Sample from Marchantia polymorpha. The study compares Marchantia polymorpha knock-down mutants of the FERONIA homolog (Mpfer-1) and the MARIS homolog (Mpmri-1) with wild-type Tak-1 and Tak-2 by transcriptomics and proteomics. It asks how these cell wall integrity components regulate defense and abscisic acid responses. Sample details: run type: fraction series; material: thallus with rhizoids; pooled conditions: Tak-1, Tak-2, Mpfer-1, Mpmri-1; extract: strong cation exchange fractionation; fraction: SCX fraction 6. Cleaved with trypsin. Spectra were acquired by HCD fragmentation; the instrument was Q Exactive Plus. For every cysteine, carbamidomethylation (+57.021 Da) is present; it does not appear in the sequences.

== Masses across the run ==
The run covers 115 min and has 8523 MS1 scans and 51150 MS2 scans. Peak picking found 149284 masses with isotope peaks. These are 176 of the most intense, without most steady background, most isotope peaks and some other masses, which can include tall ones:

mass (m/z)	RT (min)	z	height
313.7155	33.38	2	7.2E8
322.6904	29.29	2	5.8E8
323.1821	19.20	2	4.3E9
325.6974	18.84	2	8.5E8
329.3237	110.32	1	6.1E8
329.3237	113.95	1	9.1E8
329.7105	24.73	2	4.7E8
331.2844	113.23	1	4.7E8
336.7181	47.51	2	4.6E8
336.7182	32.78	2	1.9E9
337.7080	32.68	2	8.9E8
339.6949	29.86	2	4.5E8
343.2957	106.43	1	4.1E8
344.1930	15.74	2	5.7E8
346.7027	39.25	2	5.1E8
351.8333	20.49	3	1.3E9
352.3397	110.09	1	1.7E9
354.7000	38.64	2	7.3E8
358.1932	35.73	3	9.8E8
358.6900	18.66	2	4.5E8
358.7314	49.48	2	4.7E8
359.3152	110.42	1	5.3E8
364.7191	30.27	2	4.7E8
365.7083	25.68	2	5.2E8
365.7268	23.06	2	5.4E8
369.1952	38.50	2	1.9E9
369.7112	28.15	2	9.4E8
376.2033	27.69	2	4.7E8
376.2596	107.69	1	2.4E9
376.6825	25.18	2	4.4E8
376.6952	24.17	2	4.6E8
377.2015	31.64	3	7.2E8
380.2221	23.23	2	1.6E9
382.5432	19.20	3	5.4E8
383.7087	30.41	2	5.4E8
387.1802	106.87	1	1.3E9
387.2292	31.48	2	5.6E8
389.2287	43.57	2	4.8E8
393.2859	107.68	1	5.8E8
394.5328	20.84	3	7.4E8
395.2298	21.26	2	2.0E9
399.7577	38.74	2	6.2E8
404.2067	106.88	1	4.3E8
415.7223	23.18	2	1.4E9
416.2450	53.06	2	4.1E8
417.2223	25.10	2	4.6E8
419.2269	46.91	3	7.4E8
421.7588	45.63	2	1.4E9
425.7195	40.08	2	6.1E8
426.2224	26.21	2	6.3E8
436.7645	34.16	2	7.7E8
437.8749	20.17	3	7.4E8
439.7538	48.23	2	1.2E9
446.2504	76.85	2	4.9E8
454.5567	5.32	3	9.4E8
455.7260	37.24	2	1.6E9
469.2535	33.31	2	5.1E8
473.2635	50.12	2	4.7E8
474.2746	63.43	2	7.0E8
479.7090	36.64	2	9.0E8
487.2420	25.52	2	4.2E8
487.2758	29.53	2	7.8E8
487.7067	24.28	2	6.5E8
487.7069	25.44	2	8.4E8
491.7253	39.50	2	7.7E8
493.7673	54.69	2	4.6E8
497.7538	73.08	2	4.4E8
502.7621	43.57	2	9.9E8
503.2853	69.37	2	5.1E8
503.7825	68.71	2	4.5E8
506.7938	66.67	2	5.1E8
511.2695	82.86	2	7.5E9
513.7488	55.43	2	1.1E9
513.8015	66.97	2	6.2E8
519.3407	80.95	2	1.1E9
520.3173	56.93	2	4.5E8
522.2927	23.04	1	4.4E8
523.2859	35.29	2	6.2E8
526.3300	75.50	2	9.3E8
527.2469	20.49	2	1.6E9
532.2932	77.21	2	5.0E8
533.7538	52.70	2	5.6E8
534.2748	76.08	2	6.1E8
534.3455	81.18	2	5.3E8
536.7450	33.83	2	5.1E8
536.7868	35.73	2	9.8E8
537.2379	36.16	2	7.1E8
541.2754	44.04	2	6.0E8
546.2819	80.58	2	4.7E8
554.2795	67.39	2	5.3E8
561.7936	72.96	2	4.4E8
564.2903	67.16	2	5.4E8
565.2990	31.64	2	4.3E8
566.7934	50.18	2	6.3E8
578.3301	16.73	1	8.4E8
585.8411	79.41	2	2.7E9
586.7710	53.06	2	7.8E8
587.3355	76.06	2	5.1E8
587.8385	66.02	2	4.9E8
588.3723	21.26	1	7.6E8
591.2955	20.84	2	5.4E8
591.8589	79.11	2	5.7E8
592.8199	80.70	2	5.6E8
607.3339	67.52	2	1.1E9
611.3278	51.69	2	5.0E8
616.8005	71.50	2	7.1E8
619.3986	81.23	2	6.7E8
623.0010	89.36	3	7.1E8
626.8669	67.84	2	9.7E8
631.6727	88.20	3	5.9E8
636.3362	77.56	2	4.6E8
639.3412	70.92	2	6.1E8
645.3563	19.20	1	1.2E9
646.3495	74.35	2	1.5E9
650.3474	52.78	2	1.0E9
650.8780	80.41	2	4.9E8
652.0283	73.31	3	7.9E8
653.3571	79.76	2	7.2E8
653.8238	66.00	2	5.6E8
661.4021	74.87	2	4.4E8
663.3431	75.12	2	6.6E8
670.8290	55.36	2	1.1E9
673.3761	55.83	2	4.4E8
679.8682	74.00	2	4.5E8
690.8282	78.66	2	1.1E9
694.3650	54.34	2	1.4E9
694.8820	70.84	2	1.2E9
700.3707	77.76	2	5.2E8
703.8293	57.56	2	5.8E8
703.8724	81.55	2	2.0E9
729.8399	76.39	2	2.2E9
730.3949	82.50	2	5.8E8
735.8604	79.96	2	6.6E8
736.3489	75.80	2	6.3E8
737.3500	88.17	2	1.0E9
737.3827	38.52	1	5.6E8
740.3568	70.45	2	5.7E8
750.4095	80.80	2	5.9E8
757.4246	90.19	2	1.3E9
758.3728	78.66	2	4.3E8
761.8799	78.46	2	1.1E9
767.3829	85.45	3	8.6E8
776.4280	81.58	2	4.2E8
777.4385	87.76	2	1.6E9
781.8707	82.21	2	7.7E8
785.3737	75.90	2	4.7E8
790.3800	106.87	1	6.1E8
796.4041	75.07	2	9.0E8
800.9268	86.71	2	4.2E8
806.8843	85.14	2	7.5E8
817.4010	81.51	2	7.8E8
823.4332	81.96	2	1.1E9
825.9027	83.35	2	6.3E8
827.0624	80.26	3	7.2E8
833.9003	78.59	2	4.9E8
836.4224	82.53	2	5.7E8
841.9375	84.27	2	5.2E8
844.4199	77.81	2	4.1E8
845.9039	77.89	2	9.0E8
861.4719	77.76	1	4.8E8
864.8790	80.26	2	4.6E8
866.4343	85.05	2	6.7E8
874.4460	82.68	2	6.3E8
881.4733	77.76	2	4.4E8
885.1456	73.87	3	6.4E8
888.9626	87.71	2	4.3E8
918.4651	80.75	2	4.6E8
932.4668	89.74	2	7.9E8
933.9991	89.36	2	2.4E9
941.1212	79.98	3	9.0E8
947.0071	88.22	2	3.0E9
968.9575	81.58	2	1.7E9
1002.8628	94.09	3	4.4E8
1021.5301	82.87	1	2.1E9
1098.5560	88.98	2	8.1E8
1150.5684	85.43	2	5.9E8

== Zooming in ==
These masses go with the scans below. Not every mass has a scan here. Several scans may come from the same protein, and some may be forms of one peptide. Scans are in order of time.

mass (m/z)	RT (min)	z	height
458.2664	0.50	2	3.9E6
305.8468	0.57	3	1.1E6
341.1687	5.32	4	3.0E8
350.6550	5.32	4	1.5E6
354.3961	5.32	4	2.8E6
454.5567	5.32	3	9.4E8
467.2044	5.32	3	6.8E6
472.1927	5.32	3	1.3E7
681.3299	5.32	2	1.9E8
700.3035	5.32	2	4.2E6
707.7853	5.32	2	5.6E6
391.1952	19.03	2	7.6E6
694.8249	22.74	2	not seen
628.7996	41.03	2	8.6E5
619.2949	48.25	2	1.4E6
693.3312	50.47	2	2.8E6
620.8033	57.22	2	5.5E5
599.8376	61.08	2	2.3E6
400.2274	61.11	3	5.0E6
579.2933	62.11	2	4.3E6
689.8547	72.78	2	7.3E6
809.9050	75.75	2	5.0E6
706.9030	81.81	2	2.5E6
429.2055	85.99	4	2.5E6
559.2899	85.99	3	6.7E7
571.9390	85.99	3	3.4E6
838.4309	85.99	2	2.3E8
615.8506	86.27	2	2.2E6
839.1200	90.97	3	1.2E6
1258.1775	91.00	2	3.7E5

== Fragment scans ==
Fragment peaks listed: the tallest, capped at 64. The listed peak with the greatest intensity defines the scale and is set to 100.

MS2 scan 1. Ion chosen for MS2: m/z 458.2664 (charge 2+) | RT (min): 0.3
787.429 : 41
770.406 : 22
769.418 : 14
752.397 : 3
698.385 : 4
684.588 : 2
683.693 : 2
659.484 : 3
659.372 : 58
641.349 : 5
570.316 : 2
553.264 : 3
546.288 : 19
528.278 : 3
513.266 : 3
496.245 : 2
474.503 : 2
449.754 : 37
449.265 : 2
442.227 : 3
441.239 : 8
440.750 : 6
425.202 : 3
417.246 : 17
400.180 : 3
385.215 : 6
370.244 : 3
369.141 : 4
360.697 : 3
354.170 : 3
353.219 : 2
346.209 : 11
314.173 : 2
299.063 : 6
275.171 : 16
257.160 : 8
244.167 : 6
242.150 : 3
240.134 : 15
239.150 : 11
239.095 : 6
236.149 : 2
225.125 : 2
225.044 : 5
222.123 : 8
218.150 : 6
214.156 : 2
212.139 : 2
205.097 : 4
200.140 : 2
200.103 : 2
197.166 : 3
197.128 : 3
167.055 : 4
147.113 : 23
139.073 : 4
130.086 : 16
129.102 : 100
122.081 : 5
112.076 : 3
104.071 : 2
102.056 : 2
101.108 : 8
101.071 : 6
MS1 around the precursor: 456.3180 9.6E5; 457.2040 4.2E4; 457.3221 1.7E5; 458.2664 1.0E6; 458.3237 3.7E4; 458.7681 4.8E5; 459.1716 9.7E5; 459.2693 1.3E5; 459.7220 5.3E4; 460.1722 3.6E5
Interpreted peaks:
147.113,y1 +K
218.150,y2 +A
275.171,y3 +G
346.209,y4 +A
417.246,y5 +A
546.288,y6 +E
659.372,y7 +L
787.429,y8 +Q
257.160,b2 +KQ
370.244,b3 +L
698.385,b7
769.418,b8 +A
385.215,b8 2+
129.102,y1-H2O
130.086,y1-NH3
200.140,y2-H2O
528.278,y6-H2O
770.406,y8-NH3
239.150,b2-H2O
240.134,b2-NH3
353.219,b3-NH3
752.397,b8-NH3
101.108,a1
449.265,p-H2O 2+
449.754,p-NH3 2+
200.103,int(AAG)
214.156,int(QL-CO)
242.150,int(QL)
314.173,int(LEA)
442.227,int(QLEA)
101.071,imm Q
102.056,imm E
Peptide: KQLEAAGAK
Confidence: 99%

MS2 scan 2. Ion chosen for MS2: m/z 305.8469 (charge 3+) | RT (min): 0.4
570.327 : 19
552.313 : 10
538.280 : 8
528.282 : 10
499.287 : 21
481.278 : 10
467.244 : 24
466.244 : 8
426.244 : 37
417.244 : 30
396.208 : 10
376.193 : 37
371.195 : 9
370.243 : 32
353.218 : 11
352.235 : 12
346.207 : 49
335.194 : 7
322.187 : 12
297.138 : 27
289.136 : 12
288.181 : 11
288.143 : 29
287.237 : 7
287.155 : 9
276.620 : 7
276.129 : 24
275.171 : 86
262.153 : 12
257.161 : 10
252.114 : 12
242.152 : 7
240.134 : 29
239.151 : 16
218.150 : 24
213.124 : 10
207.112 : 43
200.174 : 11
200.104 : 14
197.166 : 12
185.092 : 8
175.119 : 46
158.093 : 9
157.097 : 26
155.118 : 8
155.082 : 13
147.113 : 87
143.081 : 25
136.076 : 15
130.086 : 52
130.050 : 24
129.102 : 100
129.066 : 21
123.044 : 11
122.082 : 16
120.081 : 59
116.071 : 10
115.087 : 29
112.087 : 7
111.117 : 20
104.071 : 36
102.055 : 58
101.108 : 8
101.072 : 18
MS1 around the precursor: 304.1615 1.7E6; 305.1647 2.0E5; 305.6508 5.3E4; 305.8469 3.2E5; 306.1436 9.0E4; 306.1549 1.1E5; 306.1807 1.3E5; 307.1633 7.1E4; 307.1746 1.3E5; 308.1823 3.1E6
The same neutral mass as scan 1, in a different charge state and at about the same time. The peaks in common include scan 1's b2, b3, y1, y2, y3, y4 and y5.
Interpreted peaks:
147.113,y1 +K
218.150,y2 +A
275.171,y3 +G
346.207,y4 +A
417.244,y5 +A
257.161,b2 +KQ
370.243,b3 +L
499.287,b4 +E
570.327,b5 +A
129.102,y1-H2O
130.086,y1-NH3
528.282,y6-H2O
239.151,b2-H2O
240.134,b2-NH3
120.081,b2-H2O 2+
352.235,b3-H2O
353.218,b3-NH3
481.278,b4-H2O
552.313,b5-H2O
101.108,a1
200.104,int(AAG)
101.072,imm Q
102.055,imm E
Peptide: KQLEAAGAK
Confidence: 99%

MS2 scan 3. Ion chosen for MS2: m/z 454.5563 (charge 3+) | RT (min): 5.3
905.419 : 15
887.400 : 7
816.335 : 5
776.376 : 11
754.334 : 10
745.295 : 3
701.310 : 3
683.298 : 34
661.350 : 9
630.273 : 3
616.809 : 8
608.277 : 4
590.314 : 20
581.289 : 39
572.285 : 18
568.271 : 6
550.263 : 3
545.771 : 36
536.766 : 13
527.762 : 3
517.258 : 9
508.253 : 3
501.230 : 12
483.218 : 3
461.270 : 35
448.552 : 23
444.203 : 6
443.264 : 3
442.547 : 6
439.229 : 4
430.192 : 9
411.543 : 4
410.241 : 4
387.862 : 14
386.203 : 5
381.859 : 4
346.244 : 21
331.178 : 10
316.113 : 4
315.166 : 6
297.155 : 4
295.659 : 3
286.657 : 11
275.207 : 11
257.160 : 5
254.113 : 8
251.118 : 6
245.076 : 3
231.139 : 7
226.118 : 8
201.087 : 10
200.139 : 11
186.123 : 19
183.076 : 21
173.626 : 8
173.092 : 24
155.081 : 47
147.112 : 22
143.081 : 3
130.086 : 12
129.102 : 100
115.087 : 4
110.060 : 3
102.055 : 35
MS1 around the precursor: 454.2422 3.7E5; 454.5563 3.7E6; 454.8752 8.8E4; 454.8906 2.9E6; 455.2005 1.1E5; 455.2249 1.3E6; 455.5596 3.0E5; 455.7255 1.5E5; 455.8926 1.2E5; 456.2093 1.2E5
Interpreted peaks:
147.112,y1 +K
275.207,y2 +K
346.244,y3 +A
173.626,y3 2+
461.270,y4 +D
231.139,y4 2+
590.314,y5 +E
295.659,y5 2+
661.350,y6 +A
331.178,y6 2+
776.376,y7 +D
905.419,y8 +E
517.258,y9 2+ +K
545.771,y10 2+ +G
581.289,y11 2+ +A
387.862,y11 3+
616.809,y12 2+ +A
411.543,y12 3+
201.087,b2 +EA
701.310,b7
608.277,b12 2+
129.102,y1-H2O
130.086,y1-NH3
443.264,y4-H2O
286.657,y5-H2O 2+
444.203,y8-H2O 2+
508.253,y9-H2O 2+
536.766,y10-H2O 2+
572.285,y11-H2O 2+
183.076,b2-H2O
254.113,b3-H2O
439.229,b5-H2O
568.271,b6-H2O
683.298,b7-H2O
754.334,b8-H2O
102.055,a1
173.092,a2
448.552,p-H2O 3+
115.087,int(AA-CO)
143.081,int(AA)
186.123,int(GK)
200.139,int(AK)
245.076,int(ED)
257.160,int(AGK)
297.155,int(GKE-H2O)
315.166,int(GKE)
316.113,int(EDA)
386.203,int(AGKE)
430.192,int(GKED)
Peptide: EAAGKEDAEDAKK
Confidence: 99%

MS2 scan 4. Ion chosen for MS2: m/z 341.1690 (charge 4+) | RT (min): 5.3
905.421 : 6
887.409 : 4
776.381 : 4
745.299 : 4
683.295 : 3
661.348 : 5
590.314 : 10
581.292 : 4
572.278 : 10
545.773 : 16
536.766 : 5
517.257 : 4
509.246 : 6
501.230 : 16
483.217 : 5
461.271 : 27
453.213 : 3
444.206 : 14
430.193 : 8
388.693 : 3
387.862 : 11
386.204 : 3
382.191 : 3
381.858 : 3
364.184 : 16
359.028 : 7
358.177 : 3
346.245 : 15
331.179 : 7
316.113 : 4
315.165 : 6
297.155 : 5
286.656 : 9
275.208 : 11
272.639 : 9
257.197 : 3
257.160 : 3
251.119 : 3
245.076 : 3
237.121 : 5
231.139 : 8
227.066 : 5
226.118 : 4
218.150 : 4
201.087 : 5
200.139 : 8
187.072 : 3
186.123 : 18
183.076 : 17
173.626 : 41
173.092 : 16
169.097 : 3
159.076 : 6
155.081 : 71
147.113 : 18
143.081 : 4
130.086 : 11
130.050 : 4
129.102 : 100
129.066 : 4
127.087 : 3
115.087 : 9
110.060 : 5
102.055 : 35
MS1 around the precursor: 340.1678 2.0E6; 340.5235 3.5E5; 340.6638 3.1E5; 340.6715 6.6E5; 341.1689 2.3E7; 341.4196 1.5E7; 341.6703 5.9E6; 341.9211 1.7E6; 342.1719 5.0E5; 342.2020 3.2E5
The same neutral mass as scan 3, in a different charge state and at about the same time. Recurring here: scan 3's y6, y6 2+, y7, y8, y9 2+, y10 2+, y11 2+ and y11 3+.
Interpreted peaks:
147.113,y1 +K
275.208,y2 +K
346.245,y3 +A
173.626,y3 2+
461.271,y4 +D
231.139,y4 2+
590.314,y5 +E
661.348,y6 +A
331.179,y6 2+
776.381,y7 +D
388.693,y7 2+
905.421,y8 +E
453.213,y8 2+
517.257,y9 2+ +K
545.773,y10 2+ +G
364.184,y10 3+
581.292,y11 2+ +A
387.862,y11 3+
201.087,b2 +EA
129.102,y1-H2O
130.086,y1-NH3
257.197,y2-H2O
286.656,y5-H2O 2+
887.409,y8-H2O
444.206,y8-H2O 2+
536.766,y10-H2O 2+
183.076,b2-H2O
683.295,b7-H2O
102.055,a1
173.092,a2
115.087,int(AA-CO)
129.066,int(AG)
143.081,int(AA)
159.076,int(DA-CO)
186.123,int(GK)
187.072,int(DA)
200.139,int(AK)
227.066,int(ED-H2O)
245.076,int(ED)
257.160,int(AGK)
297.155,int(GKE-H2O)
315.165,int(GKE)
316.113,int(EDA)
386.204,int(AGKE)
430.193,int(GKED)
Peptide: EAAGKEDAEDAKK
Confidence: 99%

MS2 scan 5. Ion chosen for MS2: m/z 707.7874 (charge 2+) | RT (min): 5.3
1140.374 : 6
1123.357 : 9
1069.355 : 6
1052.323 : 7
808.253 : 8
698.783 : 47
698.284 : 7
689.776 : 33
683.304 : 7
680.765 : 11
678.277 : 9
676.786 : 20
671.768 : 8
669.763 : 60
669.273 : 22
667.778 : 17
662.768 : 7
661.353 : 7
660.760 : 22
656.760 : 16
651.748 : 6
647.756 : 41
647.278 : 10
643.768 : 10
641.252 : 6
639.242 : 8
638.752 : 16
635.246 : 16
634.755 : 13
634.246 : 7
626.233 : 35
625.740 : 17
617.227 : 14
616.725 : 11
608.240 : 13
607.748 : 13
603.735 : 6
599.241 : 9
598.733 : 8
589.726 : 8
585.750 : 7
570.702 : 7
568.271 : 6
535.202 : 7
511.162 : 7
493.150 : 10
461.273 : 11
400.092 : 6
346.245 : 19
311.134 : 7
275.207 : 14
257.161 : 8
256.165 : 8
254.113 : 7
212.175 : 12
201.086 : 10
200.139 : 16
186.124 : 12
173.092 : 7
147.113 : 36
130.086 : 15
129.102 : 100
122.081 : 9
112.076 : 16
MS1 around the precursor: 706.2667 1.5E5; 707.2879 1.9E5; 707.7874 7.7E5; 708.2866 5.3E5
Against scan 3, this peptide measures about 52.91 Da heavier. The peaks in common include scan 3's b2, y1, y2, y3, y4 and y6. Shifted by that mass, divided by the ion's charge: that scan's y11 2+ to 607.748.
Interpreted peaks:
147.113,y1 +K
275.207,y2 +K
346.245,y3 +A
461.273,y4 +D
661.353,y6 +AE
607.748,y11 2+
201.086,b2 +EA
1140.374,b11
129.102,y1-H2O
130.086,y1-NH3
535.202,y9-NH3 2+
598.733,y11-H2O 2+
599.241,y11-NH3 2+
634.755,y12-NH3 2+
254.113,b3-H2O
311.134,b4-H2O
173.092,a2
698.783,p-H2O 2+
257.161,int(AGK)
Peptide: EAAGKEDAEDAKK, carrying an iron(III) ion in place of three protons (+52.911 Da) at an undetermined site
Confidence: 90%

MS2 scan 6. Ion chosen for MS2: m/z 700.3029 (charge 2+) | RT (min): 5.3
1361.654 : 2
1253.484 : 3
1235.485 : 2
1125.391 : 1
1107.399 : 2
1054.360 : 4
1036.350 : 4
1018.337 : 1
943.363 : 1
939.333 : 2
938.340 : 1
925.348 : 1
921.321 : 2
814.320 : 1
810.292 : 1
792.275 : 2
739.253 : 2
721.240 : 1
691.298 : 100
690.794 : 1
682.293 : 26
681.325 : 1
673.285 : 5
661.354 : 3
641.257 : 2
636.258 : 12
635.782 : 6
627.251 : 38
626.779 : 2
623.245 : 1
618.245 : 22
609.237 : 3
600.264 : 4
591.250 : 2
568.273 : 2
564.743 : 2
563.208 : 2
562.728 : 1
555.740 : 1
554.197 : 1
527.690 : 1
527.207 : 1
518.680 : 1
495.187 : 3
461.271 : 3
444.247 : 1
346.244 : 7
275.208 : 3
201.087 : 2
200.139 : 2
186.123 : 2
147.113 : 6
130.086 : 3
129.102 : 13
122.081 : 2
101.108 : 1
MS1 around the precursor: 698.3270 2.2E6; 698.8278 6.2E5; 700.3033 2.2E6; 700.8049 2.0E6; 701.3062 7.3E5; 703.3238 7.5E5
Relative to scan 3, this peptide measures about 37.94 Da heavier. Recurring here: that scan's b2, y1, y2, y3, y4 and y6. Shifted by that mass, divided by the ion's charge: scan 3's b7 to 739.253, b12 2+ to 627.251, y7 to 814.320, y8 to 943.363, y10 2+ to 564.743.
Interpreted peaks:
147.113,y1 +K
275.208,y2 +K
346.244,y3 +A
461.271,y4 +D
661.354,y6 +AE
814.320,y7 +D(ca)
943.363,y8 +E
564.743,y10 2+ +GK
600.264,y11 2+ +A
635.782,y12 2+ +A
201.087,b2 +EA
739.253,b7
810.292,b8 +A
939.333,b9 +E
1054.360,b10 +D
527.690,b10 2+
1125.391,b11 +A
563.208,b11 2+
1253.484,b12 +K
627.251,b12 2+
129.102,y1-H2O
130.086,y1-NH3
444.247,y4-NH3
925.348,y8-H2O
555.740,y10-H2O 2+
591.250,y11-H2O 2+
626.779,y12-H2O 2+
568.273,b6-H2O
721.240,b7-H2O
792.275,b8-H2O
921.321,b9-H2O
1036.350,b10-H2O
518.680,b10-H2O 2+
1107.399,b11-H2O
554.197,b11-H2O 2+
1235.485,b12-H2O
618.245,b12-H2O 2+
691.298,p-H2O 2+
186.123,int(GK)
200.139,int(AK)
101.108,imm K
Peptide: EAAGKEDAEDAKK with a calcium ion in place of two protons (+37.947 Da) (unlocalised)
Confidence: 90%

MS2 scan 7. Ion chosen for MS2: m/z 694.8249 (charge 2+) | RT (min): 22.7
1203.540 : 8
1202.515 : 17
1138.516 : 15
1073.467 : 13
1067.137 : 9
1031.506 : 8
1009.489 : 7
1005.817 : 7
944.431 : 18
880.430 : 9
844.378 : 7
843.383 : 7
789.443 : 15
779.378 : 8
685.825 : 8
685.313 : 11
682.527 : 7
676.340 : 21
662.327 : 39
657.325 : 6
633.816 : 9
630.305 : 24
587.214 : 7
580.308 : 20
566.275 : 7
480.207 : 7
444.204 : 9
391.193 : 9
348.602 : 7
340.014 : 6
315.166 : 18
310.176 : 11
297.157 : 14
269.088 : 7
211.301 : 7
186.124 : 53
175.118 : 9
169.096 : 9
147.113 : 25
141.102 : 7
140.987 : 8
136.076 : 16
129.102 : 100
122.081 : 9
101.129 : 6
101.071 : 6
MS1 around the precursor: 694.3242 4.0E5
Interpreted peaks:
147.113,y1 +K
310.176,y2 +Y
657.325,y5 +SM(ox)L
843.383,y7 +GE
944.431,y8 +T
1073.467,y9 +E
1202.515,y10 +E
186.124,b2 +GK
315.166,b3 +E
444.204,b4 +E
129.102,y1-H2O
880.430,y8-CH4SO
1138.516,y10-CH4SO
169.096,b2-NH3
297.157,b3-H2O
685.313,p-H2O 2+
136.076,imm Y
Peptide: GKEETGESM(ox)LYK picked at isotope +1
Confidence: 99%

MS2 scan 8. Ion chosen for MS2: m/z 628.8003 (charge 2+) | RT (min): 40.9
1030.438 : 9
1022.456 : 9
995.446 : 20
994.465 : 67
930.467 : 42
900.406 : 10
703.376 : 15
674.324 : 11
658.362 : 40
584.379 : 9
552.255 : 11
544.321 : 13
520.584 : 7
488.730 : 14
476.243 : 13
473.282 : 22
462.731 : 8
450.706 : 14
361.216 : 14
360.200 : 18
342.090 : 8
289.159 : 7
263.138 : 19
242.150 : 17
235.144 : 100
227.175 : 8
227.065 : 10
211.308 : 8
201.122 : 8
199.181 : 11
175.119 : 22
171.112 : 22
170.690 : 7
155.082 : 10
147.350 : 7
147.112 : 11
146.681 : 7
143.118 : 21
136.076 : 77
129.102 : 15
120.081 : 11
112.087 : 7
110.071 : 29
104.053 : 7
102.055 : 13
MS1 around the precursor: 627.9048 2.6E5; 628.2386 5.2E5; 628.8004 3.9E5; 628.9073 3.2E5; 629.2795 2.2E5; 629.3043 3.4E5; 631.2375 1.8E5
Interpreted peaks:
175.119,y1 +R
361.216,y3 +SV
476.243,y4 +D
703.376,y6 +NI
994.465,y9 +GSM(ox)
263.138,b2 +YV
930.467,y9-CH4SO
488.730,y9-H2O 2+
235.144,a2
104.053,imm M
112.087,imm R-NH3
136.076,imm Y
Peptide: YVGSM(ox)NIDSVR
Confidence: 98%

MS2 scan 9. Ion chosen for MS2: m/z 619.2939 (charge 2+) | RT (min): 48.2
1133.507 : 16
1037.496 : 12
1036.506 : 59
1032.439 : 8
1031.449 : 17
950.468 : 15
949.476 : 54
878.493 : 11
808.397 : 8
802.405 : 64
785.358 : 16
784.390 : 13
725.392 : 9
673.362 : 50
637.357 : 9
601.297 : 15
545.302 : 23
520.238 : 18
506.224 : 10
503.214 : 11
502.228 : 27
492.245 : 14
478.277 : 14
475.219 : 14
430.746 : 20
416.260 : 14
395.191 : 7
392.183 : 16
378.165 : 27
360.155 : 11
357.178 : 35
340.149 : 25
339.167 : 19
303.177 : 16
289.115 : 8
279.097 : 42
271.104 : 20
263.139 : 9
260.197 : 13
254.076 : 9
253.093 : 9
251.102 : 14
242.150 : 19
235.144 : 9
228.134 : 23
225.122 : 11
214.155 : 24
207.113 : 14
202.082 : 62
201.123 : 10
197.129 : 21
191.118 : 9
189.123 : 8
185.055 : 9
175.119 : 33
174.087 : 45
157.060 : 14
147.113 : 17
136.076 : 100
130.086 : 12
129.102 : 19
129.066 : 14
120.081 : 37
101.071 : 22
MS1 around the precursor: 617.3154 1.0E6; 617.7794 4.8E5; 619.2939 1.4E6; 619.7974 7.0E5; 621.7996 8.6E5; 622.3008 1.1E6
Interpreted peaks:
175.119,y1 +R
303.177,y2 +Q
416.260,y3 +L
545.302,y4 +E
673.362,y5 +Q
802.405,y6 +E
949.476,y7 +F
1036.506,y8 +S
202.082,b2 +NS
289.115,b3 +S
784.390,y6-H2O
185.055,b2-NH3
271.104,b3-H2O
174.087,a2
101.071,imm Q
120.081,imm F
Peptide: NSSFEQELQR
Confidence: 99%

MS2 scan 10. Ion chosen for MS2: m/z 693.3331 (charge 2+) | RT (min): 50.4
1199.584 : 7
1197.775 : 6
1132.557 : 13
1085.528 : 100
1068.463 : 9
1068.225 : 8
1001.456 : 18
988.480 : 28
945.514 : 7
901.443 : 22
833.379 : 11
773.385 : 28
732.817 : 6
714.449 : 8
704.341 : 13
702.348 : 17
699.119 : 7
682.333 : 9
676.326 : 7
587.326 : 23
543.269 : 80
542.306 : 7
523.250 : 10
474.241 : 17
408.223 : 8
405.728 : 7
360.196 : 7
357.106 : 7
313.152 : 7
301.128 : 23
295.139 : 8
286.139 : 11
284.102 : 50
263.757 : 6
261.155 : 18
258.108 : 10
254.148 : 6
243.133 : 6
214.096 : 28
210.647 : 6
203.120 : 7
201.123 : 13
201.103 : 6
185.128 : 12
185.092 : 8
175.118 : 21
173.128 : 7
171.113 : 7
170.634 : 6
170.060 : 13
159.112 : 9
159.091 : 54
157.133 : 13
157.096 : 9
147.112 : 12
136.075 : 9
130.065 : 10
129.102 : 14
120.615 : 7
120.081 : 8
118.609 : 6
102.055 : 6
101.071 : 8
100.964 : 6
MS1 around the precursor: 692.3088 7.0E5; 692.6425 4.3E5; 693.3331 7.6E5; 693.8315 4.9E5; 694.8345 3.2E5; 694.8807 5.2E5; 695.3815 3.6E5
Interpreted peaks:
175.118,y1 +R
360.196,y3 +AN
474.241,y4 +N
587.326,y5 +I
702.348,y6 +D
773.385,y7 +A
901.443,y8 +Q
988.480,y9 +S
1085.528,y10 +P
543.269,y10 2+
1199.584,y11 +N
301.128,b2 +WN
284.102,b2-NH3
157.096,int(PS-CO)
185.092,int(PS)
295.139,int(PSQ-H2O)
313.152,int(PSQ)
101.071,imm Q
159.091,imm W
Peptide: WNPSQADINANR
Confidence: 99%

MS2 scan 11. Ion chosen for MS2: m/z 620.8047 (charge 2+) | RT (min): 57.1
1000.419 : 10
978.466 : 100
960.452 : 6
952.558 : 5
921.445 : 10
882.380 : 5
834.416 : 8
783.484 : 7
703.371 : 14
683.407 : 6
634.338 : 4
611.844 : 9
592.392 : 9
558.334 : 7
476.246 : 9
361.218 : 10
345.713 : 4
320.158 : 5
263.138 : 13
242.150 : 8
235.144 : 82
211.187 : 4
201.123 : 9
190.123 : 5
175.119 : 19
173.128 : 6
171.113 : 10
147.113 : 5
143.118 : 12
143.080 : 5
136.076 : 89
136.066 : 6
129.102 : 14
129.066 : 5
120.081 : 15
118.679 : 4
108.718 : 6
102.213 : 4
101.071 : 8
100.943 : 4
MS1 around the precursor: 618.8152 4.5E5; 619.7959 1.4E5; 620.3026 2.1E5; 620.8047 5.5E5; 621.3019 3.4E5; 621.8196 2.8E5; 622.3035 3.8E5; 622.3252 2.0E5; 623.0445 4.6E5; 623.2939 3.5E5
Against scan 8, this peptide measures about 15.99 Da lighter. Recurring here: that scan's b2, y1, y3, y4 and y6. Shifted by that mass: scan 8's y9 to 978.466.
Interpreted peaks:
175.119,y1 +R
361.218,y3 +SV
476.246,y4 +D
703.371,y6 +NI
834.416,y7 +M
921.445,y8 +S
978.466,y9 +G
263.138,b2 +YV
320.158,b3 +G
960.452,y9-H2O
235.144,a2
136.076,imm Y
Peptide: YVGSMNIDSVR
Confidence: 99%

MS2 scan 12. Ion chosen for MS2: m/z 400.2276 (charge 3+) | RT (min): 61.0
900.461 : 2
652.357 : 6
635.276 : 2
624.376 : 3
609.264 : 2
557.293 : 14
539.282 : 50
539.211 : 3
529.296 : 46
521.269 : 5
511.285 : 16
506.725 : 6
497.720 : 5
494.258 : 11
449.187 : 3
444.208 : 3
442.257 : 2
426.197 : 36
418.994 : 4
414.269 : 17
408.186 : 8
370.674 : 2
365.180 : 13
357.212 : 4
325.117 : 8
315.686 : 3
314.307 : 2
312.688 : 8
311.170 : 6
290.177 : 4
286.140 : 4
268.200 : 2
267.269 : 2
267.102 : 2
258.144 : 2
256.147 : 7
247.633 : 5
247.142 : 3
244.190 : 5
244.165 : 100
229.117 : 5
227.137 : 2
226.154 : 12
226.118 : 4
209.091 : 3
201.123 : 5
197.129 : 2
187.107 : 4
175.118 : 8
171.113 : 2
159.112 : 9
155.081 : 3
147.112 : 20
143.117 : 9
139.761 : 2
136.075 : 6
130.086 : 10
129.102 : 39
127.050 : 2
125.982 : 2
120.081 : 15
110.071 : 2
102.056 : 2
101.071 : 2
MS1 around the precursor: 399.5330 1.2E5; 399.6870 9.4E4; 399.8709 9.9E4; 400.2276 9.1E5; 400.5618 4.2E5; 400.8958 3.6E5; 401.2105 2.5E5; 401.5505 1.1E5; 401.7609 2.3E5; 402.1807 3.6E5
Interpreted peaks:
147.112,y1 +K
244.165,y2 +P
414.269,y4 +GL
529.296,y5 +D
357.212,y10 3+
444.208,b4
557.293,b5 +L
129.102,y1-H2O
130.086,y1-NH3
226.154,y2-H2O
227.137,y2-NH3
511.285,y5-H2O
256.147,y5-H2O 2+
624.376,y6-H2O
312.688,y6-H2O 2+
311.170,b3-H2O
426.197,b4-H2O
539.282,b5-H2O
102.056,a1
143.117,int(GL-CO)
171.113,int(GL)
201.123,int(DL-CO)
229.117,int(DL)
286.140,int(IDG)
Peptide: EAKDLIDGLPK
Confidence: 98%

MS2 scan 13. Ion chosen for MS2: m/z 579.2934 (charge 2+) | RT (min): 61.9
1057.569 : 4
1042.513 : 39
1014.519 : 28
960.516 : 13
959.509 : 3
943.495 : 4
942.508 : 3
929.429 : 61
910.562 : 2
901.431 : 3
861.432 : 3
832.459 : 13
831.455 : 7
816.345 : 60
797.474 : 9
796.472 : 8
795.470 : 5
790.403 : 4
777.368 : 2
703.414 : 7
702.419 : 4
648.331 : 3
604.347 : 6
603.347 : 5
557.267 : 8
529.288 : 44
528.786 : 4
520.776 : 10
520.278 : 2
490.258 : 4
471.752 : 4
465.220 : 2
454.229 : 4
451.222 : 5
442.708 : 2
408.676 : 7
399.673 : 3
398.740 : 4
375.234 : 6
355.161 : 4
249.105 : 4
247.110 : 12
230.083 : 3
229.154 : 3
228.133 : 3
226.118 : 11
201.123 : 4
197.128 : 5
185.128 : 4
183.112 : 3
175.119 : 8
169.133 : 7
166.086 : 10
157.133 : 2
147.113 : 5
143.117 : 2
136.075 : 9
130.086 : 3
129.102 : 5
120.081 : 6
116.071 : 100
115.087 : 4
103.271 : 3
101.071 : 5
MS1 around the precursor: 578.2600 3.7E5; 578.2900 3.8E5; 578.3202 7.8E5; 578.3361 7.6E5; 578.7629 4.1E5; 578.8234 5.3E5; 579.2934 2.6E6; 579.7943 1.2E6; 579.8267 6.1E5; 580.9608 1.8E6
Interpreted peaks:
116.071,y1 +P
229.154,y2 +I
557.267,b5
816.345,b8 +GSD
408.676,b8 2+
929.429,b9 +L
465.220,b9 2+
1042.513,b10 +I
399.673,b8-H2O 2+
901.431,a9
1014.519,a10
Peptide: LRDGDGSDLIP
Confidence: 90%
Looks chimeric with: VPQEVIDSIR/2 at m/z 578.32, with y1 175.119, b2 197.128, y3 375.234, b4 454.229, y4 490.258, y5 603.347, y7 831.455, y8 959.509

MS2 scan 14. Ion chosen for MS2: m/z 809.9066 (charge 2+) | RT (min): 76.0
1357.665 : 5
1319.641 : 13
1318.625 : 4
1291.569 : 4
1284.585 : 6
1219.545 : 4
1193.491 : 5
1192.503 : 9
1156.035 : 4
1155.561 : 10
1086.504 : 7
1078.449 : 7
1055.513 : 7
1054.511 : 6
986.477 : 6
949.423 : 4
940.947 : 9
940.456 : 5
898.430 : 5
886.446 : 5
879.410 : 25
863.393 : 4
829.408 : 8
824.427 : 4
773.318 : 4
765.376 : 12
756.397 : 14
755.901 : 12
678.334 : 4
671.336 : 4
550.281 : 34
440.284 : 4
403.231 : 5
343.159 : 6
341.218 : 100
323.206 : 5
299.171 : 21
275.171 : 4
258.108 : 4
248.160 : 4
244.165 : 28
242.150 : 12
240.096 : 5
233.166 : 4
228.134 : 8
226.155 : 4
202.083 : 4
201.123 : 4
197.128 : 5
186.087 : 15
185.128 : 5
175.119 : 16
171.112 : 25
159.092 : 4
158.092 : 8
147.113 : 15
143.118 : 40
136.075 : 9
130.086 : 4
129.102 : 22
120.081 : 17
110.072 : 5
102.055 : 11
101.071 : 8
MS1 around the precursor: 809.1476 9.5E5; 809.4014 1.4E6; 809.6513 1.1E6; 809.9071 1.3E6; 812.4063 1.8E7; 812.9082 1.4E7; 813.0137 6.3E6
Interpreted peaks:
147.113,y1 +K
275.171,y3 +AG
403.231,y4 +Q
1054.511,y9
1155.561,y10 +T
1318.625,y11 +Y
186.087,b2 +NA
299.171,b3 +I
129.102,y1-H2O
130.086,y1-NH3
158.092,a2
101.071,imm Q
120.081,imm F
136.075,imm Y
1055.513,y9 M+1
Peptide: NAIYTYQNFVQAGK picked at isotope +2
Confidence: 65%
Other contenders: NAIYTYQN(deam)FVQAGK picked at isotope +1 - 15%; NAIYTYQ(deam)NFVQAGK picked at isotope +1 - 5%
A deamidated peptide is hard to tell from a heavier isotope of the unmodified one.

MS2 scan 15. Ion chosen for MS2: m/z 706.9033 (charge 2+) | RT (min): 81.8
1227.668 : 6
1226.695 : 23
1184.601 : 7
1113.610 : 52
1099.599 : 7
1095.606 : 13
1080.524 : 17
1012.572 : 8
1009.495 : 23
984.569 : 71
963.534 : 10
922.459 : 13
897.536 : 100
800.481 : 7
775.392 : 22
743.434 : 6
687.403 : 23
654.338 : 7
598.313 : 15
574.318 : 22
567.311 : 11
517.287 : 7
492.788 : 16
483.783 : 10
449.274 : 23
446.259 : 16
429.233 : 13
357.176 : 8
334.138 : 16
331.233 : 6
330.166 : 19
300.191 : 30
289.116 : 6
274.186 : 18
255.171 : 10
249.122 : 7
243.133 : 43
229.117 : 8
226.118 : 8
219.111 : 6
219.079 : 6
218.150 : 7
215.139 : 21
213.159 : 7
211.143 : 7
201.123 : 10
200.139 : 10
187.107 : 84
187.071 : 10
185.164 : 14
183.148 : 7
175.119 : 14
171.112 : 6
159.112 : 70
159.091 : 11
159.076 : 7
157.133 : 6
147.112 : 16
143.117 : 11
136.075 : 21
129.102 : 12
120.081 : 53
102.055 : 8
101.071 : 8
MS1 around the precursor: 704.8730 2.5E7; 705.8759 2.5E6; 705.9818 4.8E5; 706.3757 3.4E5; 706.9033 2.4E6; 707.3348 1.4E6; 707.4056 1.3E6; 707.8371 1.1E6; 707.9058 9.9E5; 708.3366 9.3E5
Interpreted peaks:
147.112,y1 +K
218.150,y2 +A
331.233,y3 +I
446.259,y4 +D
574.318,y5 +Q
687.403,y6 +I
800.481,y7 +I
897.536,y8 +P
449.274,y8 2+
984.569,y9 +S
492.788,y9 2+
1113.610,y10 +E
1226.695,y11 +I
187.107,b2 +SV
300.191,b3 +I
429.233,b4 +E
129.102,y1-H2O
200.139,y2-H2O
201.123,y2-NH3
483.783,y9-H2O 2+
1095.606,y10-H2O
159.112,a2
183.148,int(PI-CO)
185.164,int(VI-CO)
211.143,int(PI)
213.159,int(VI)
215.139,int(IE-CO)
229.117,int(DI)
243.133,int(IE)
330.166,int(IES)
357.176,int(IQD)
567.311,int(PIIQD)
101.071,imm Q
102.055,imm E
Peptide: SVIESPIIQDIAK
Confidence: 99%
Looks chimeric with: DAFASFGEVTDVR/2 at m/z 707.34, with y1 175.119, b2 187.071, y2 274.186, b3 334.138, y7 775.392, y8 922.459, y9 1009.495, y10 1080.524

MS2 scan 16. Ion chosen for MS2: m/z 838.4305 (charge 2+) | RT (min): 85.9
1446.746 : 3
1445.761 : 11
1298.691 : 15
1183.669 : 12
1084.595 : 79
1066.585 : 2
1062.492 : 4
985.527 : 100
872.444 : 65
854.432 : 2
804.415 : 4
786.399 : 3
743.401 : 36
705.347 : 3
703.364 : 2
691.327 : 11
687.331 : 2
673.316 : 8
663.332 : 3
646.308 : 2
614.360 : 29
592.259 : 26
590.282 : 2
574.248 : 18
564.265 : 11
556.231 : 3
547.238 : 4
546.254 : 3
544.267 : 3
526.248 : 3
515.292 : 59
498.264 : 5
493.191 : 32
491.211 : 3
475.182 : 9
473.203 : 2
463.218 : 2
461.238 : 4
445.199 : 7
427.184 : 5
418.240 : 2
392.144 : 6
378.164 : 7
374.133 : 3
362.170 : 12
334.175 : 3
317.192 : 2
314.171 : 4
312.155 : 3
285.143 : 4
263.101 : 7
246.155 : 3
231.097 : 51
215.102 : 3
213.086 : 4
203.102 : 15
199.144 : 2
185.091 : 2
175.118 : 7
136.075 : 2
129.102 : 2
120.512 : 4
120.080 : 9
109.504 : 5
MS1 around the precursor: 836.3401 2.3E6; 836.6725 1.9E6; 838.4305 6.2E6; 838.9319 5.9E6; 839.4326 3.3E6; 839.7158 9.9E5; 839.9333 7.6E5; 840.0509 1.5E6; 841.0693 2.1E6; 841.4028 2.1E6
Interpreted peaks:
175.118,y1 +R
246.155,y2 +A
317.192,y3 +A
418.240,y4 +T
515.292,y5 +P
614.360,y6 +V
743.401,y7 +E
872.444,y8 +E
985.527,y9 +L
1084.595,y10 +V
1183.669,y11 +V
1298.691,y12 +D
1445.761,y13 +F
231.097,b2 +TE
378.164,b3 +F
493.191,b4 +D
592.259,b5 +V
691.327,b6 +V
804.415,b7 +L
1062.492,b9 +EE
498.264,y5-NH3
854.432,y8-H2O
1066.585,y10-H2O
213.086,b2-H2O
475.182,b4-H2O
574.248,b5-H2O
673.316,b6-H2O
786.399,b7-H2O
203.102,a2
564.265,a5
663.332,a6
199.144,int(VV)
215.102,int(DV)
263.101,int(FD)
314.171,int(DVV)
362.170,int(FDV)
374.133,int(EFD-H2O)
392.144,int(EFD)
461.238,int(FDVV)
491.211,int(EFDV)
120.080,imm F
Peptide: TEFDVVLEEVPTAAR
Confidence: 99%

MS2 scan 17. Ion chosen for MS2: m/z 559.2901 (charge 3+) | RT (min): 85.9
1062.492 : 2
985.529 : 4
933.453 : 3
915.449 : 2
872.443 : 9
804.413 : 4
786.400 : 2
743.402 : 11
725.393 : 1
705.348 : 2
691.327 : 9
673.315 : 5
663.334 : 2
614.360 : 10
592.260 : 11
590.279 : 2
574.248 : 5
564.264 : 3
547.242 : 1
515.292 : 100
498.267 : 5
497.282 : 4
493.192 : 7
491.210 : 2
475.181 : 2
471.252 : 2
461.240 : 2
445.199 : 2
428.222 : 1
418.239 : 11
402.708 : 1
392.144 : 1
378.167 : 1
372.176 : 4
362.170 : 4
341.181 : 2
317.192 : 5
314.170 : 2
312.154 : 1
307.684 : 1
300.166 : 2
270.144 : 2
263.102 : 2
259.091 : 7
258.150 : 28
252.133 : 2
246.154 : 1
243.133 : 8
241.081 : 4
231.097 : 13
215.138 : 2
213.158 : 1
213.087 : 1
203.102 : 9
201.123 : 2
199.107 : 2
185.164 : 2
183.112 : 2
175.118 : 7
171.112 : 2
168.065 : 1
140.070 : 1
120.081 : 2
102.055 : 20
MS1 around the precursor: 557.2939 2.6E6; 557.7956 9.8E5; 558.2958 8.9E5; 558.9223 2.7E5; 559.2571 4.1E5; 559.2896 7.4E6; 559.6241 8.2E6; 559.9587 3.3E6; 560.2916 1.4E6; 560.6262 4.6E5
Same neutral mass as scan 16, in a different charge state and at about the same time. Shared peaks include scan 16's y2, y3, y4, y5, y6, y7, y8 and y9.
Interpreted peaks:
175.118,y1 +R
246.154,y2 +A
317.192,y3 +A
418.239,y4 +T
515.292,y5 +P
258.150,y5 2+
614.360,y6 +V
307.684,y6 2+
743.402,y7 +E
872.443,y8 +E
985.529,y9 +L
231.097,b2 +TE
378.167,b3 +F
493.192,b4 +D
592.260,b5 +V
691.327,b6 +V
804.413,b7 +L
933.453,b8 +E
1062.492,b9 +E
300.166,y3-NH3
497.282,y5-H2O
498.267,y5-NH3
725.393,y7-H2O
213.087,b2-H2O
475.181,b4-H2O
574.248,b5-H2O
673.315,b6-H2O
786.400,b7-H2O
915.449,b8-H2O
203.102,a2
564.264,a5
663.334,a6
171.112,int(PT-CO)
185.164,int(VL-CO)
199.107,int(PT)
213.158,int(VL)
215.138,int(LE-CO)
241.081,int(EE-H2O)
243.133,int(LE)
252.133,int(PTA-H2O)
259.091,int(EE)
263.102,int(FD)
270.144,int(PTA)
314.170,int(DVV)
341.181,int(PTAA)
362.170,int(FDV)
372.176,int(LEE)
392.144,int(EFD)
461.240,int(FDVV)
491.210,int(EFDV)
102.055,imm E
120.081,imm F
Peptide: TEFDVVLEEVPTAAR
Confidence: 99%

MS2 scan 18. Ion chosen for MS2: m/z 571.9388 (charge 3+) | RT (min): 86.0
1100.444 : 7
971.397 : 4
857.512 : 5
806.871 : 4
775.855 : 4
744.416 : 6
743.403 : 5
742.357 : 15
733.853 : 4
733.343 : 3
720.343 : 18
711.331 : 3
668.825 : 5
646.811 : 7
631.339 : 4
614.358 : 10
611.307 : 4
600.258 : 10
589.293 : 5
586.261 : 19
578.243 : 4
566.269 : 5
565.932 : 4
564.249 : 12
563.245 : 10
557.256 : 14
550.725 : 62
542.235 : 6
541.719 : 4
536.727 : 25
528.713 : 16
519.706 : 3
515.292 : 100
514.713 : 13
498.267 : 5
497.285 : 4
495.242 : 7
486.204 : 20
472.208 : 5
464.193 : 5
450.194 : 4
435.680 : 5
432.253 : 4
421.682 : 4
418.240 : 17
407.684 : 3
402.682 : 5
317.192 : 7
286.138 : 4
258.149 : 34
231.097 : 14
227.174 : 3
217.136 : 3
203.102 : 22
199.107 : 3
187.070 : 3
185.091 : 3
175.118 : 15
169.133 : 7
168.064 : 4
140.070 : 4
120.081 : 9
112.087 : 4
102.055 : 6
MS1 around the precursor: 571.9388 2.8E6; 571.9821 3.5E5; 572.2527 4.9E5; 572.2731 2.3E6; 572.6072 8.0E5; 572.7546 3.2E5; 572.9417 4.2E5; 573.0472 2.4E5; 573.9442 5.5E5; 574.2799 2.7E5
Against scan 17, this peptide measures about 37.95 Da heavier. Shared peaks include scan 17's b2, y1, y3, y4, y5, y5 2+, y6 and y7. Moved by the same mass: that scan's b8 to 971.397, b9 to 1100.444.
Interpreted peaks:
175.118,y1 +R
317.192,y3 +AA
418.240,y4 +T
515.292,y5 +P
258.149,y5 2+
614.358,y6 +V
743.403,y7 +E
611.307,y11 2+
668.825,y12 2+ +D
742.357,y13 2+ +F
495.242,y13 3+
806.871,y14 2+ +E
231.097,b2 +TE
971.397,b8
1100.444,b9 +E
497.285,y5-H2O
498.267,y5-NH3
733.343,y13-H2O 2+
203.102,a2
565.932,p-H2O 3+
199.107,int(PT)
102.055,imm E
112.087,imm R-NH3
120.081,imm F
566.269,p-H2O 3+ M+1
Peptide: TEFDVVLEEVPTAAR with a calcium ion in place of two protons (+37.947 Da); the site is not settled
Confidence: 90%

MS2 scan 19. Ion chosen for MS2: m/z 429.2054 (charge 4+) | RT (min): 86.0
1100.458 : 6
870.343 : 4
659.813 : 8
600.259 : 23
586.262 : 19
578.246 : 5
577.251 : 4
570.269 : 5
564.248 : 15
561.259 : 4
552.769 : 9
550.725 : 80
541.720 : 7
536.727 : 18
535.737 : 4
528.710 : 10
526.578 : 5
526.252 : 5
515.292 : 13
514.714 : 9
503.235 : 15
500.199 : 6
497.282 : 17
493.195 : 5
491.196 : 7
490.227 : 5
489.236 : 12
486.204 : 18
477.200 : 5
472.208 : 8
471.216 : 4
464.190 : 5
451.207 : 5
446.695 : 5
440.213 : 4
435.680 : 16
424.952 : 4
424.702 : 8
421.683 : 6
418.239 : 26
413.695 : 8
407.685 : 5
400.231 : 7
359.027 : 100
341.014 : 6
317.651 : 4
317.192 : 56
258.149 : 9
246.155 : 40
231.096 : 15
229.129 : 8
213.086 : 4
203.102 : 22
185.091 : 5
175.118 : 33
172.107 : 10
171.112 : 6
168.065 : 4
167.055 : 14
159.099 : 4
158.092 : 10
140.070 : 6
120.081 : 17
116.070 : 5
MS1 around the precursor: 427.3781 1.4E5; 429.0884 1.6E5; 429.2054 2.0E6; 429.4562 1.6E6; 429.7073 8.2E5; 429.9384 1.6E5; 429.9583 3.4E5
Same neutral mass as scan 18, at another charge and at about the same time. Shared peaks include scan 18's b2, y1, y3, y4, y5 and y5 2+.
Interpreted peaks:
175.118,y1 +R
246.155,y2 +A
317.192,y3 +A
159.099,y3 2+
418.239,y4 +T
515.292,y5 +P
258.149,y5 2+
231.096,b2 +TE
493.195,b4 +FD
158.092,y1-NH3
229.129,y2-NH3
400.231,y4-H2O
497.282,y5-H2O
446.695,y8-H2O 2+
503.235,y9-H2O 2+
552.769,y10-H2O 2+
659.813,y12-H2O 2+
213.086,b2-H2O
203.102,a2
424.702,p-H2O 4+
424.952,p-NH3 4+
120.081,imm F
Peptide: TEFDVVLEEVPTAAR with a calcium ion in place of two protons (+37.947 Da) (unlocalised)
Confidence: 90%

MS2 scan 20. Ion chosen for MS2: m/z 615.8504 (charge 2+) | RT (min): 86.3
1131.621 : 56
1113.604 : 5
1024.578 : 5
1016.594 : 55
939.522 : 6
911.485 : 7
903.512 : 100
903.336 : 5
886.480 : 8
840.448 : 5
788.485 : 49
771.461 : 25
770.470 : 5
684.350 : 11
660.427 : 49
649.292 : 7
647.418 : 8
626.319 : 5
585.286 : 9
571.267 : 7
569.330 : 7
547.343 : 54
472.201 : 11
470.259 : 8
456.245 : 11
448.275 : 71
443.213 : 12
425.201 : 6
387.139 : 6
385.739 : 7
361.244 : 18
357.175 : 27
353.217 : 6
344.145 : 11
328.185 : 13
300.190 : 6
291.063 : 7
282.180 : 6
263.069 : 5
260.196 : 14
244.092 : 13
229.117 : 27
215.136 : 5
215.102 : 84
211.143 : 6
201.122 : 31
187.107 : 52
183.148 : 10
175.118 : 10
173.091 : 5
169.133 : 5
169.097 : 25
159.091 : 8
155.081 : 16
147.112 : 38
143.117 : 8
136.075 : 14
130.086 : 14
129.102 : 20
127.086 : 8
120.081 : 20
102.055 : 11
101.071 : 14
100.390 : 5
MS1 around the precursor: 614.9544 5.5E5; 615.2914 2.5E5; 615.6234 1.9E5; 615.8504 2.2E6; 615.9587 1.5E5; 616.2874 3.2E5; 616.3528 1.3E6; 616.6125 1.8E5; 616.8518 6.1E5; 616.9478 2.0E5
Interpreted peaks:
147.112,y1 +K
260.196,y2 +I
361.244,y3 +T
448.275,y4 +S
547.343,y5 +V
660.427,y6 +L
788.485,y7 +Q
903.512,y8 +D
1016.594,y9 +L
1131.621,y10 +D
215.102,b2 +VD
328.185,b3 +L
443.213,b4 +D
571.267,b5 +Q
684.350,b6 +L
129.102,y1-H2O
130.086,y1-NH3
770.470,y7-H2O
771.461,y7-NH3
385.739,y7-H2O 2+
886.480,y8-NH3
1113.604,y10-H2O
425.201,b4-H2O
187.107,a2
300.190,a3
201.122,int(DL-CO)
215.136,int(TI)
229.117,int(DL)
244.092,int(DQ)
344.145,int(DLD)
357.175,int(LDQ)
456.245,int(DQLV)
470.259,int(LDQL)
472.201,int(DLDQ)
101.071,imm Q
Peptide: VDLDQLVSTIK
Confidence: 99%

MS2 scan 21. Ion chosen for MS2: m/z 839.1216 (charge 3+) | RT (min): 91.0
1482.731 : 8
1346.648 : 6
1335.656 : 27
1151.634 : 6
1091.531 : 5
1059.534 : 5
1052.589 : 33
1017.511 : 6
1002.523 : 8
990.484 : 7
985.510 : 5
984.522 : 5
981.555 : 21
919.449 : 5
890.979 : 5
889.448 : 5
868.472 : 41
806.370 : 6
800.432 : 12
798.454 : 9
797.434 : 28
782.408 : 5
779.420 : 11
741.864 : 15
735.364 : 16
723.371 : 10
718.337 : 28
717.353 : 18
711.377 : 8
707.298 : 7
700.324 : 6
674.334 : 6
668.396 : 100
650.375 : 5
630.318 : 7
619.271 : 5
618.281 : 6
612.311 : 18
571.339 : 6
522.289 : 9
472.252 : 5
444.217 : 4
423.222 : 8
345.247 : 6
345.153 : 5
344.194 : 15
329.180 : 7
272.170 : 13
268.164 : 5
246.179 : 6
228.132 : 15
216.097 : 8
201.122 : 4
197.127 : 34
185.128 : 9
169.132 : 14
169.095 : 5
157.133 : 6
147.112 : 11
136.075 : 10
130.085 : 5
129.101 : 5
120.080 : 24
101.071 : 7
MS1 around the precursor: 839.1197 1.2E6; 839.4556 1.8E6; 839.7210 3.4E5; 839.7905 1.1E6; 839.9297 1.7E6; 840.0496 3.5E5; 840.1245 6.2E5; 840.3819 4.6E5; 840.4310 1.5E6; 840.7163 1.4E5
Interpreted peaks:
147.112,y1 +K
246.179,y2 +V
345.247,y3 +V
571.339,y5 +PE
668.396,y6 +P
797.434,y7 +E
868.472,y8 +A
981.555,y9 +L
1052.589,y10 +A
890.979,y18 2+
228.132,b2 +LN
329.180,b3 +T
735.364,b7
1002.523,b10 +PAV
1059.534,b11 +G
129.101,y1-H2O
130.085,y1-NH3
650.375,y6-H2O
779.420,y7-H2O
618.281,b6-H2O
619.271,b6-NH3
717.353,b7-H2O
718.337,b7-NH3
157.133,int(AL-CO)
169.095,int(PA)
169.132,int(VP-CO)
185.128,int(AL)
197.127,int(VP)
201.122,int(TV)
216.097,int(NT)
268.164,int(VPA)
423.222,int(PPEV)
472.252,int(PAVGF)
522.289,int(PPEVV)
120.080,imm F
136.075,imm Y
Peptide: LNTGSYVPAVGFGTVALAEPPEVVK
Confidence: 99%

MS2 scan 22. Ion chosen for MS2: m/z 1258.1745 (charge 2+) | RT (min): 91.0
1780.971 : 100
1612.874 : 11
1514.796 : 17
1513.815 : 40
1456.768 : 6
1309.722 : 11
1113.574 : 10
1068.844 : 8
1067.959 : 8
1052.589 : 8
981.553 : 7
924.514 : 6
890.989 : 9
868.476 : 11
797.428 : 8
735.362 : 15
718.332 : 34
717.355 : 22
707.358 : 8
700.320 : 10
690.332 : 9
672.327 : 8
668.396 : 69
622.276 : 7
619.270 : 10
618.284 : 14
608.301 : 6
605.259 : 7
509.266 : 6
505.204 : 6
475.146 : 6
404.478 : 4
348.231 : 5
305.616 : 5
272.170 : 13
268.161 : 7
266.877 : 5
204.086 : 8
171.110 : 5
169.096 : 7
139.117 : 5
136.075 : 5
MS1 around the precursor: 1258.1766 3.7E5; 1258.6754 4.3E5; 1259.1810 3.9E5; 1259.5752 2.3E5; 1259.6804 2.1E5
The same neutral mass as scan 21, in a different charge state and at about the same time. Recurring here: that scan's b7, y6, y7, y8, y9, y10 and y18 2+.
Interpreted peaks:
668.396,y6
797.428,y7 +E
868.476,y8 +A
981.553,y9 +L
1052.589,y10 +A
1309.722,y13 +GTV
1513.815,y15 +GF
1612.874,y16 +V
1780.971,y18 +PA
890.989,y18 2+
735.362,b7
618.284,b6-H2O
619.270,b6-NH3
717.355,b7-H2O
718.332,b7-NH3
169.096,int(PA)
171.110,int(AV)
268.161,int(VPA)
136.075,imm Y
Peptide: LNTGSYVPAVGFGTVALAEPPEVVK
Confidence: 90%

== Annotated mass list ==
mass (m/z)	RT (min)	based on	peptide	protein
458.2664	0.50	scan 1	KQLEAAGAK	Ribosomal protein L7/L12 C-terminal domain-containing protein (A0A176VU76)
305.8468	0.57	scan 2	KQLEAAGAK	Ribosomal protein L7/L12 C-terminal domain-containing protein (A0A176VU76)
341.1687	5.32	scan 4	EAAGKEDAEDAKK	Ribosomal protein L7/L12 C-terminal domain-containing protein (A0A176VU76)
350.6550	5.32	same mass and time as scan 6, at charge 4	EAAGKEDAEDAKK and a calcium ion in place of two protons (+37.947 Da), position not fixed by the fragments	Ribosomal protein L7/L12 C-terminal domain-containing protein (A0A176VU76)
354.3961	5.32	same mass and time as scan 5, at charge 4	EAAGKEDAEDAKK and an iron(III) ion in place of three protons (+52.911 Da), position not fixed by the fragments	Ribosomal protein L7/L12 C-terminal domain-containing protein (A0A176VU76)
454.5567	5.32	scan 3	EAAGKEDAEDAKK	Ribosomal protein L7/L12 C-terminal domain-containing protein (A0A176VU76)
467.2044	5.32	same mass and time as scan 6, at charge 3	EAAGKEDAEDAKK with a calcium ion in place of two protons (+37.947 Da); the site is not settled	Ribosomal protein L7/L12 C-terminal domain-containing protein (A0A176VU76)
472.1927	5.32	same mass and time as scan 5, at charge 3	EAAGKEDAEDAKK with an iron(III) ion in place of three protons (+52.911 Da); the site is not settled	Ribosomal protein L7/L12 C-terminal domain-containing protein (A0A176VU76)
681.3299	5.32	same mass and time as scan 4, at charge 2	EAAGKEDAEDAKK	Ribosomal protein L7/L12 C-terminal domain-containing protein (A0A176VU76)
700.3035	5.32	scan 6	EAAGKEDAEDAKK and a calcium ion in place of two protons (+37.947 Da), position not fixed by the fragments	Ribosomal protein L7/L12 C-terminal domain-containing protein (A0A176VU76)
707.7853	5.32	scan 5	EAAGKEDAEDAKK plus an iron(III) ion in place of three protons (+52.911 Da), site not determined	Ribosomal protein L7/L12 C-terminal domain-containing protein (A0A176VU76)
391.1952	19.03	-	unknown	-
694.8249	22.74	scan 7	GKEETGESM(ox)LYK picked at isotope +1	NADP-dependent oxidoreductase domain-containing protein (A0A176WJ60)
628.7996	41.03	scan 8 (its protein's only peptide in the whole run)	YVGSM(ox)NIDSVR	Phosphatidic acid phosphatase type 2/haloperoxidase domain-containing protein (A0A176VMI8) (rests on one peptide)
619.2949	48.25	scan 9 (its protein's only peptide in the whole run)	NSSFEQELQR	Uncharacterized protein (A0A176W3D4) (rests on one peptide)
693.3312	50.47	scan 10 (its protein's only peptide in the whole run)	WNPSQADINANR	Chitin-binding type-1 domain-containing protein (A0A176WBW6) (rests on one peptide)
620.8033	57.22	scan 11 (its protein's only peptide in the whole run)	YVGSMNIDSVR	Phosphatidic acid phosphatase type 2/haloperoxidase domain-containing protein (A0A176VMI8) (rests on one peptide)
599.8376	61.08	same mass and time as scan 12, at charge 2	EAKDLIDGLPK	Ribosomal protein L7/L12 C-terminal domain-containing protein (A0A176VU76)
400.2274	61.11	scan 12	EAKDLIDGLPK	Ribosomal protein L7/L12 C-terminal domain-containing protein (A0A176VU76)
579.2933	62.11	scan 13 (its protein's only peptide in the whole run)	LRDGDGSDLIP	Uncharacterized protein (A0AAF6B307) (rests on one peptide)
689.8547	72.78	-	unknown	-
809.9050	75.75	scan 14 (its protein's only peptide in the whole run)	NAIYTYQNFVQAGK picked at isotope +2 (uncertain)	Chitin-binding type-1 domain-containing protein (A0A176WBW6) (rests on one peptide)
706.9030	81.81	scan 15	SVIESPIIQDIAK	NADP-dependent oxidoreductase domain-containing protein (A0A176WJ60)
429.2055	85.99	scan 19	TEFDVVLEEVPTAAR with a calcium ion in place of two protons (+37.947 Da) (unlocalised)	Ribosomal protein L7/L12 C-terminal domain-containing protein (A0A176VU76)
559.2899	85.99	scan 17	TEFDVVLEEVPTAAR	Ribosomal protein L7/L12 C-terminal domain-containing protein (A0A176VU76)
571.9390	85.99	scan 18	TEFDVVLEEVPTAAR, carrying a calcium ion in place of two protons (+37.947 Da) at an undetermined site	Ribosomal protein L7/L12 C-terminal domain-containing protein (A0A176VU76)
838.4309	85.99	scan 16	TEFDVVLEEVPTAAR	Ribosomal protein L7/L12 C-terminal domain-containing protein (A0A176VU76)
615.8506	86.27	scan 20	VDLDQLVSTIK	Ribosomal protein L7/L12 C-terminal domain-containing protein (A0A176VU76)
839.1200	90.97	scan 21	LNTGSYVPAVGFGTVALAEPPEVVK	NADP-dependent oxidoreductase domain-containing protein (A0A176WJ60)
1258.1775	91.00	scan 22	LNTGSYVPAVGFGTVALAEPPEVVK	NADP-dependent oxidoreductase domain-containing protein (A0A176WJ60)

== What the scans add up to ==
- Scans 1, 2, 3, 4, 5, 6, 12, 16, 17, 18, 19 and 20: 5 peptides of Ribosomal protein L7/L12 C-terminal domain-containing protein (AXG93_1217s1330, A0A176VU76). These scans cover residues 67-77, 124-138, 155-165 and 169-189 of its 221 residues.
- Scans 7, 15, 21 and 22: 3 peptides of NADP-dependent oxidoreductase domain-containing protein (AXG93_1971s1000, A0A176WJ60). These scans cover residues 2-38 and 232-244 of its 327 residues.
- Scans 10 and 14: 2 peptides of Chitin-binding type-1 domain-containing protein (AXG93_402s1110, A0A176WBW6). These scans cover residues 91-104 and 230-241 of its 295 residues.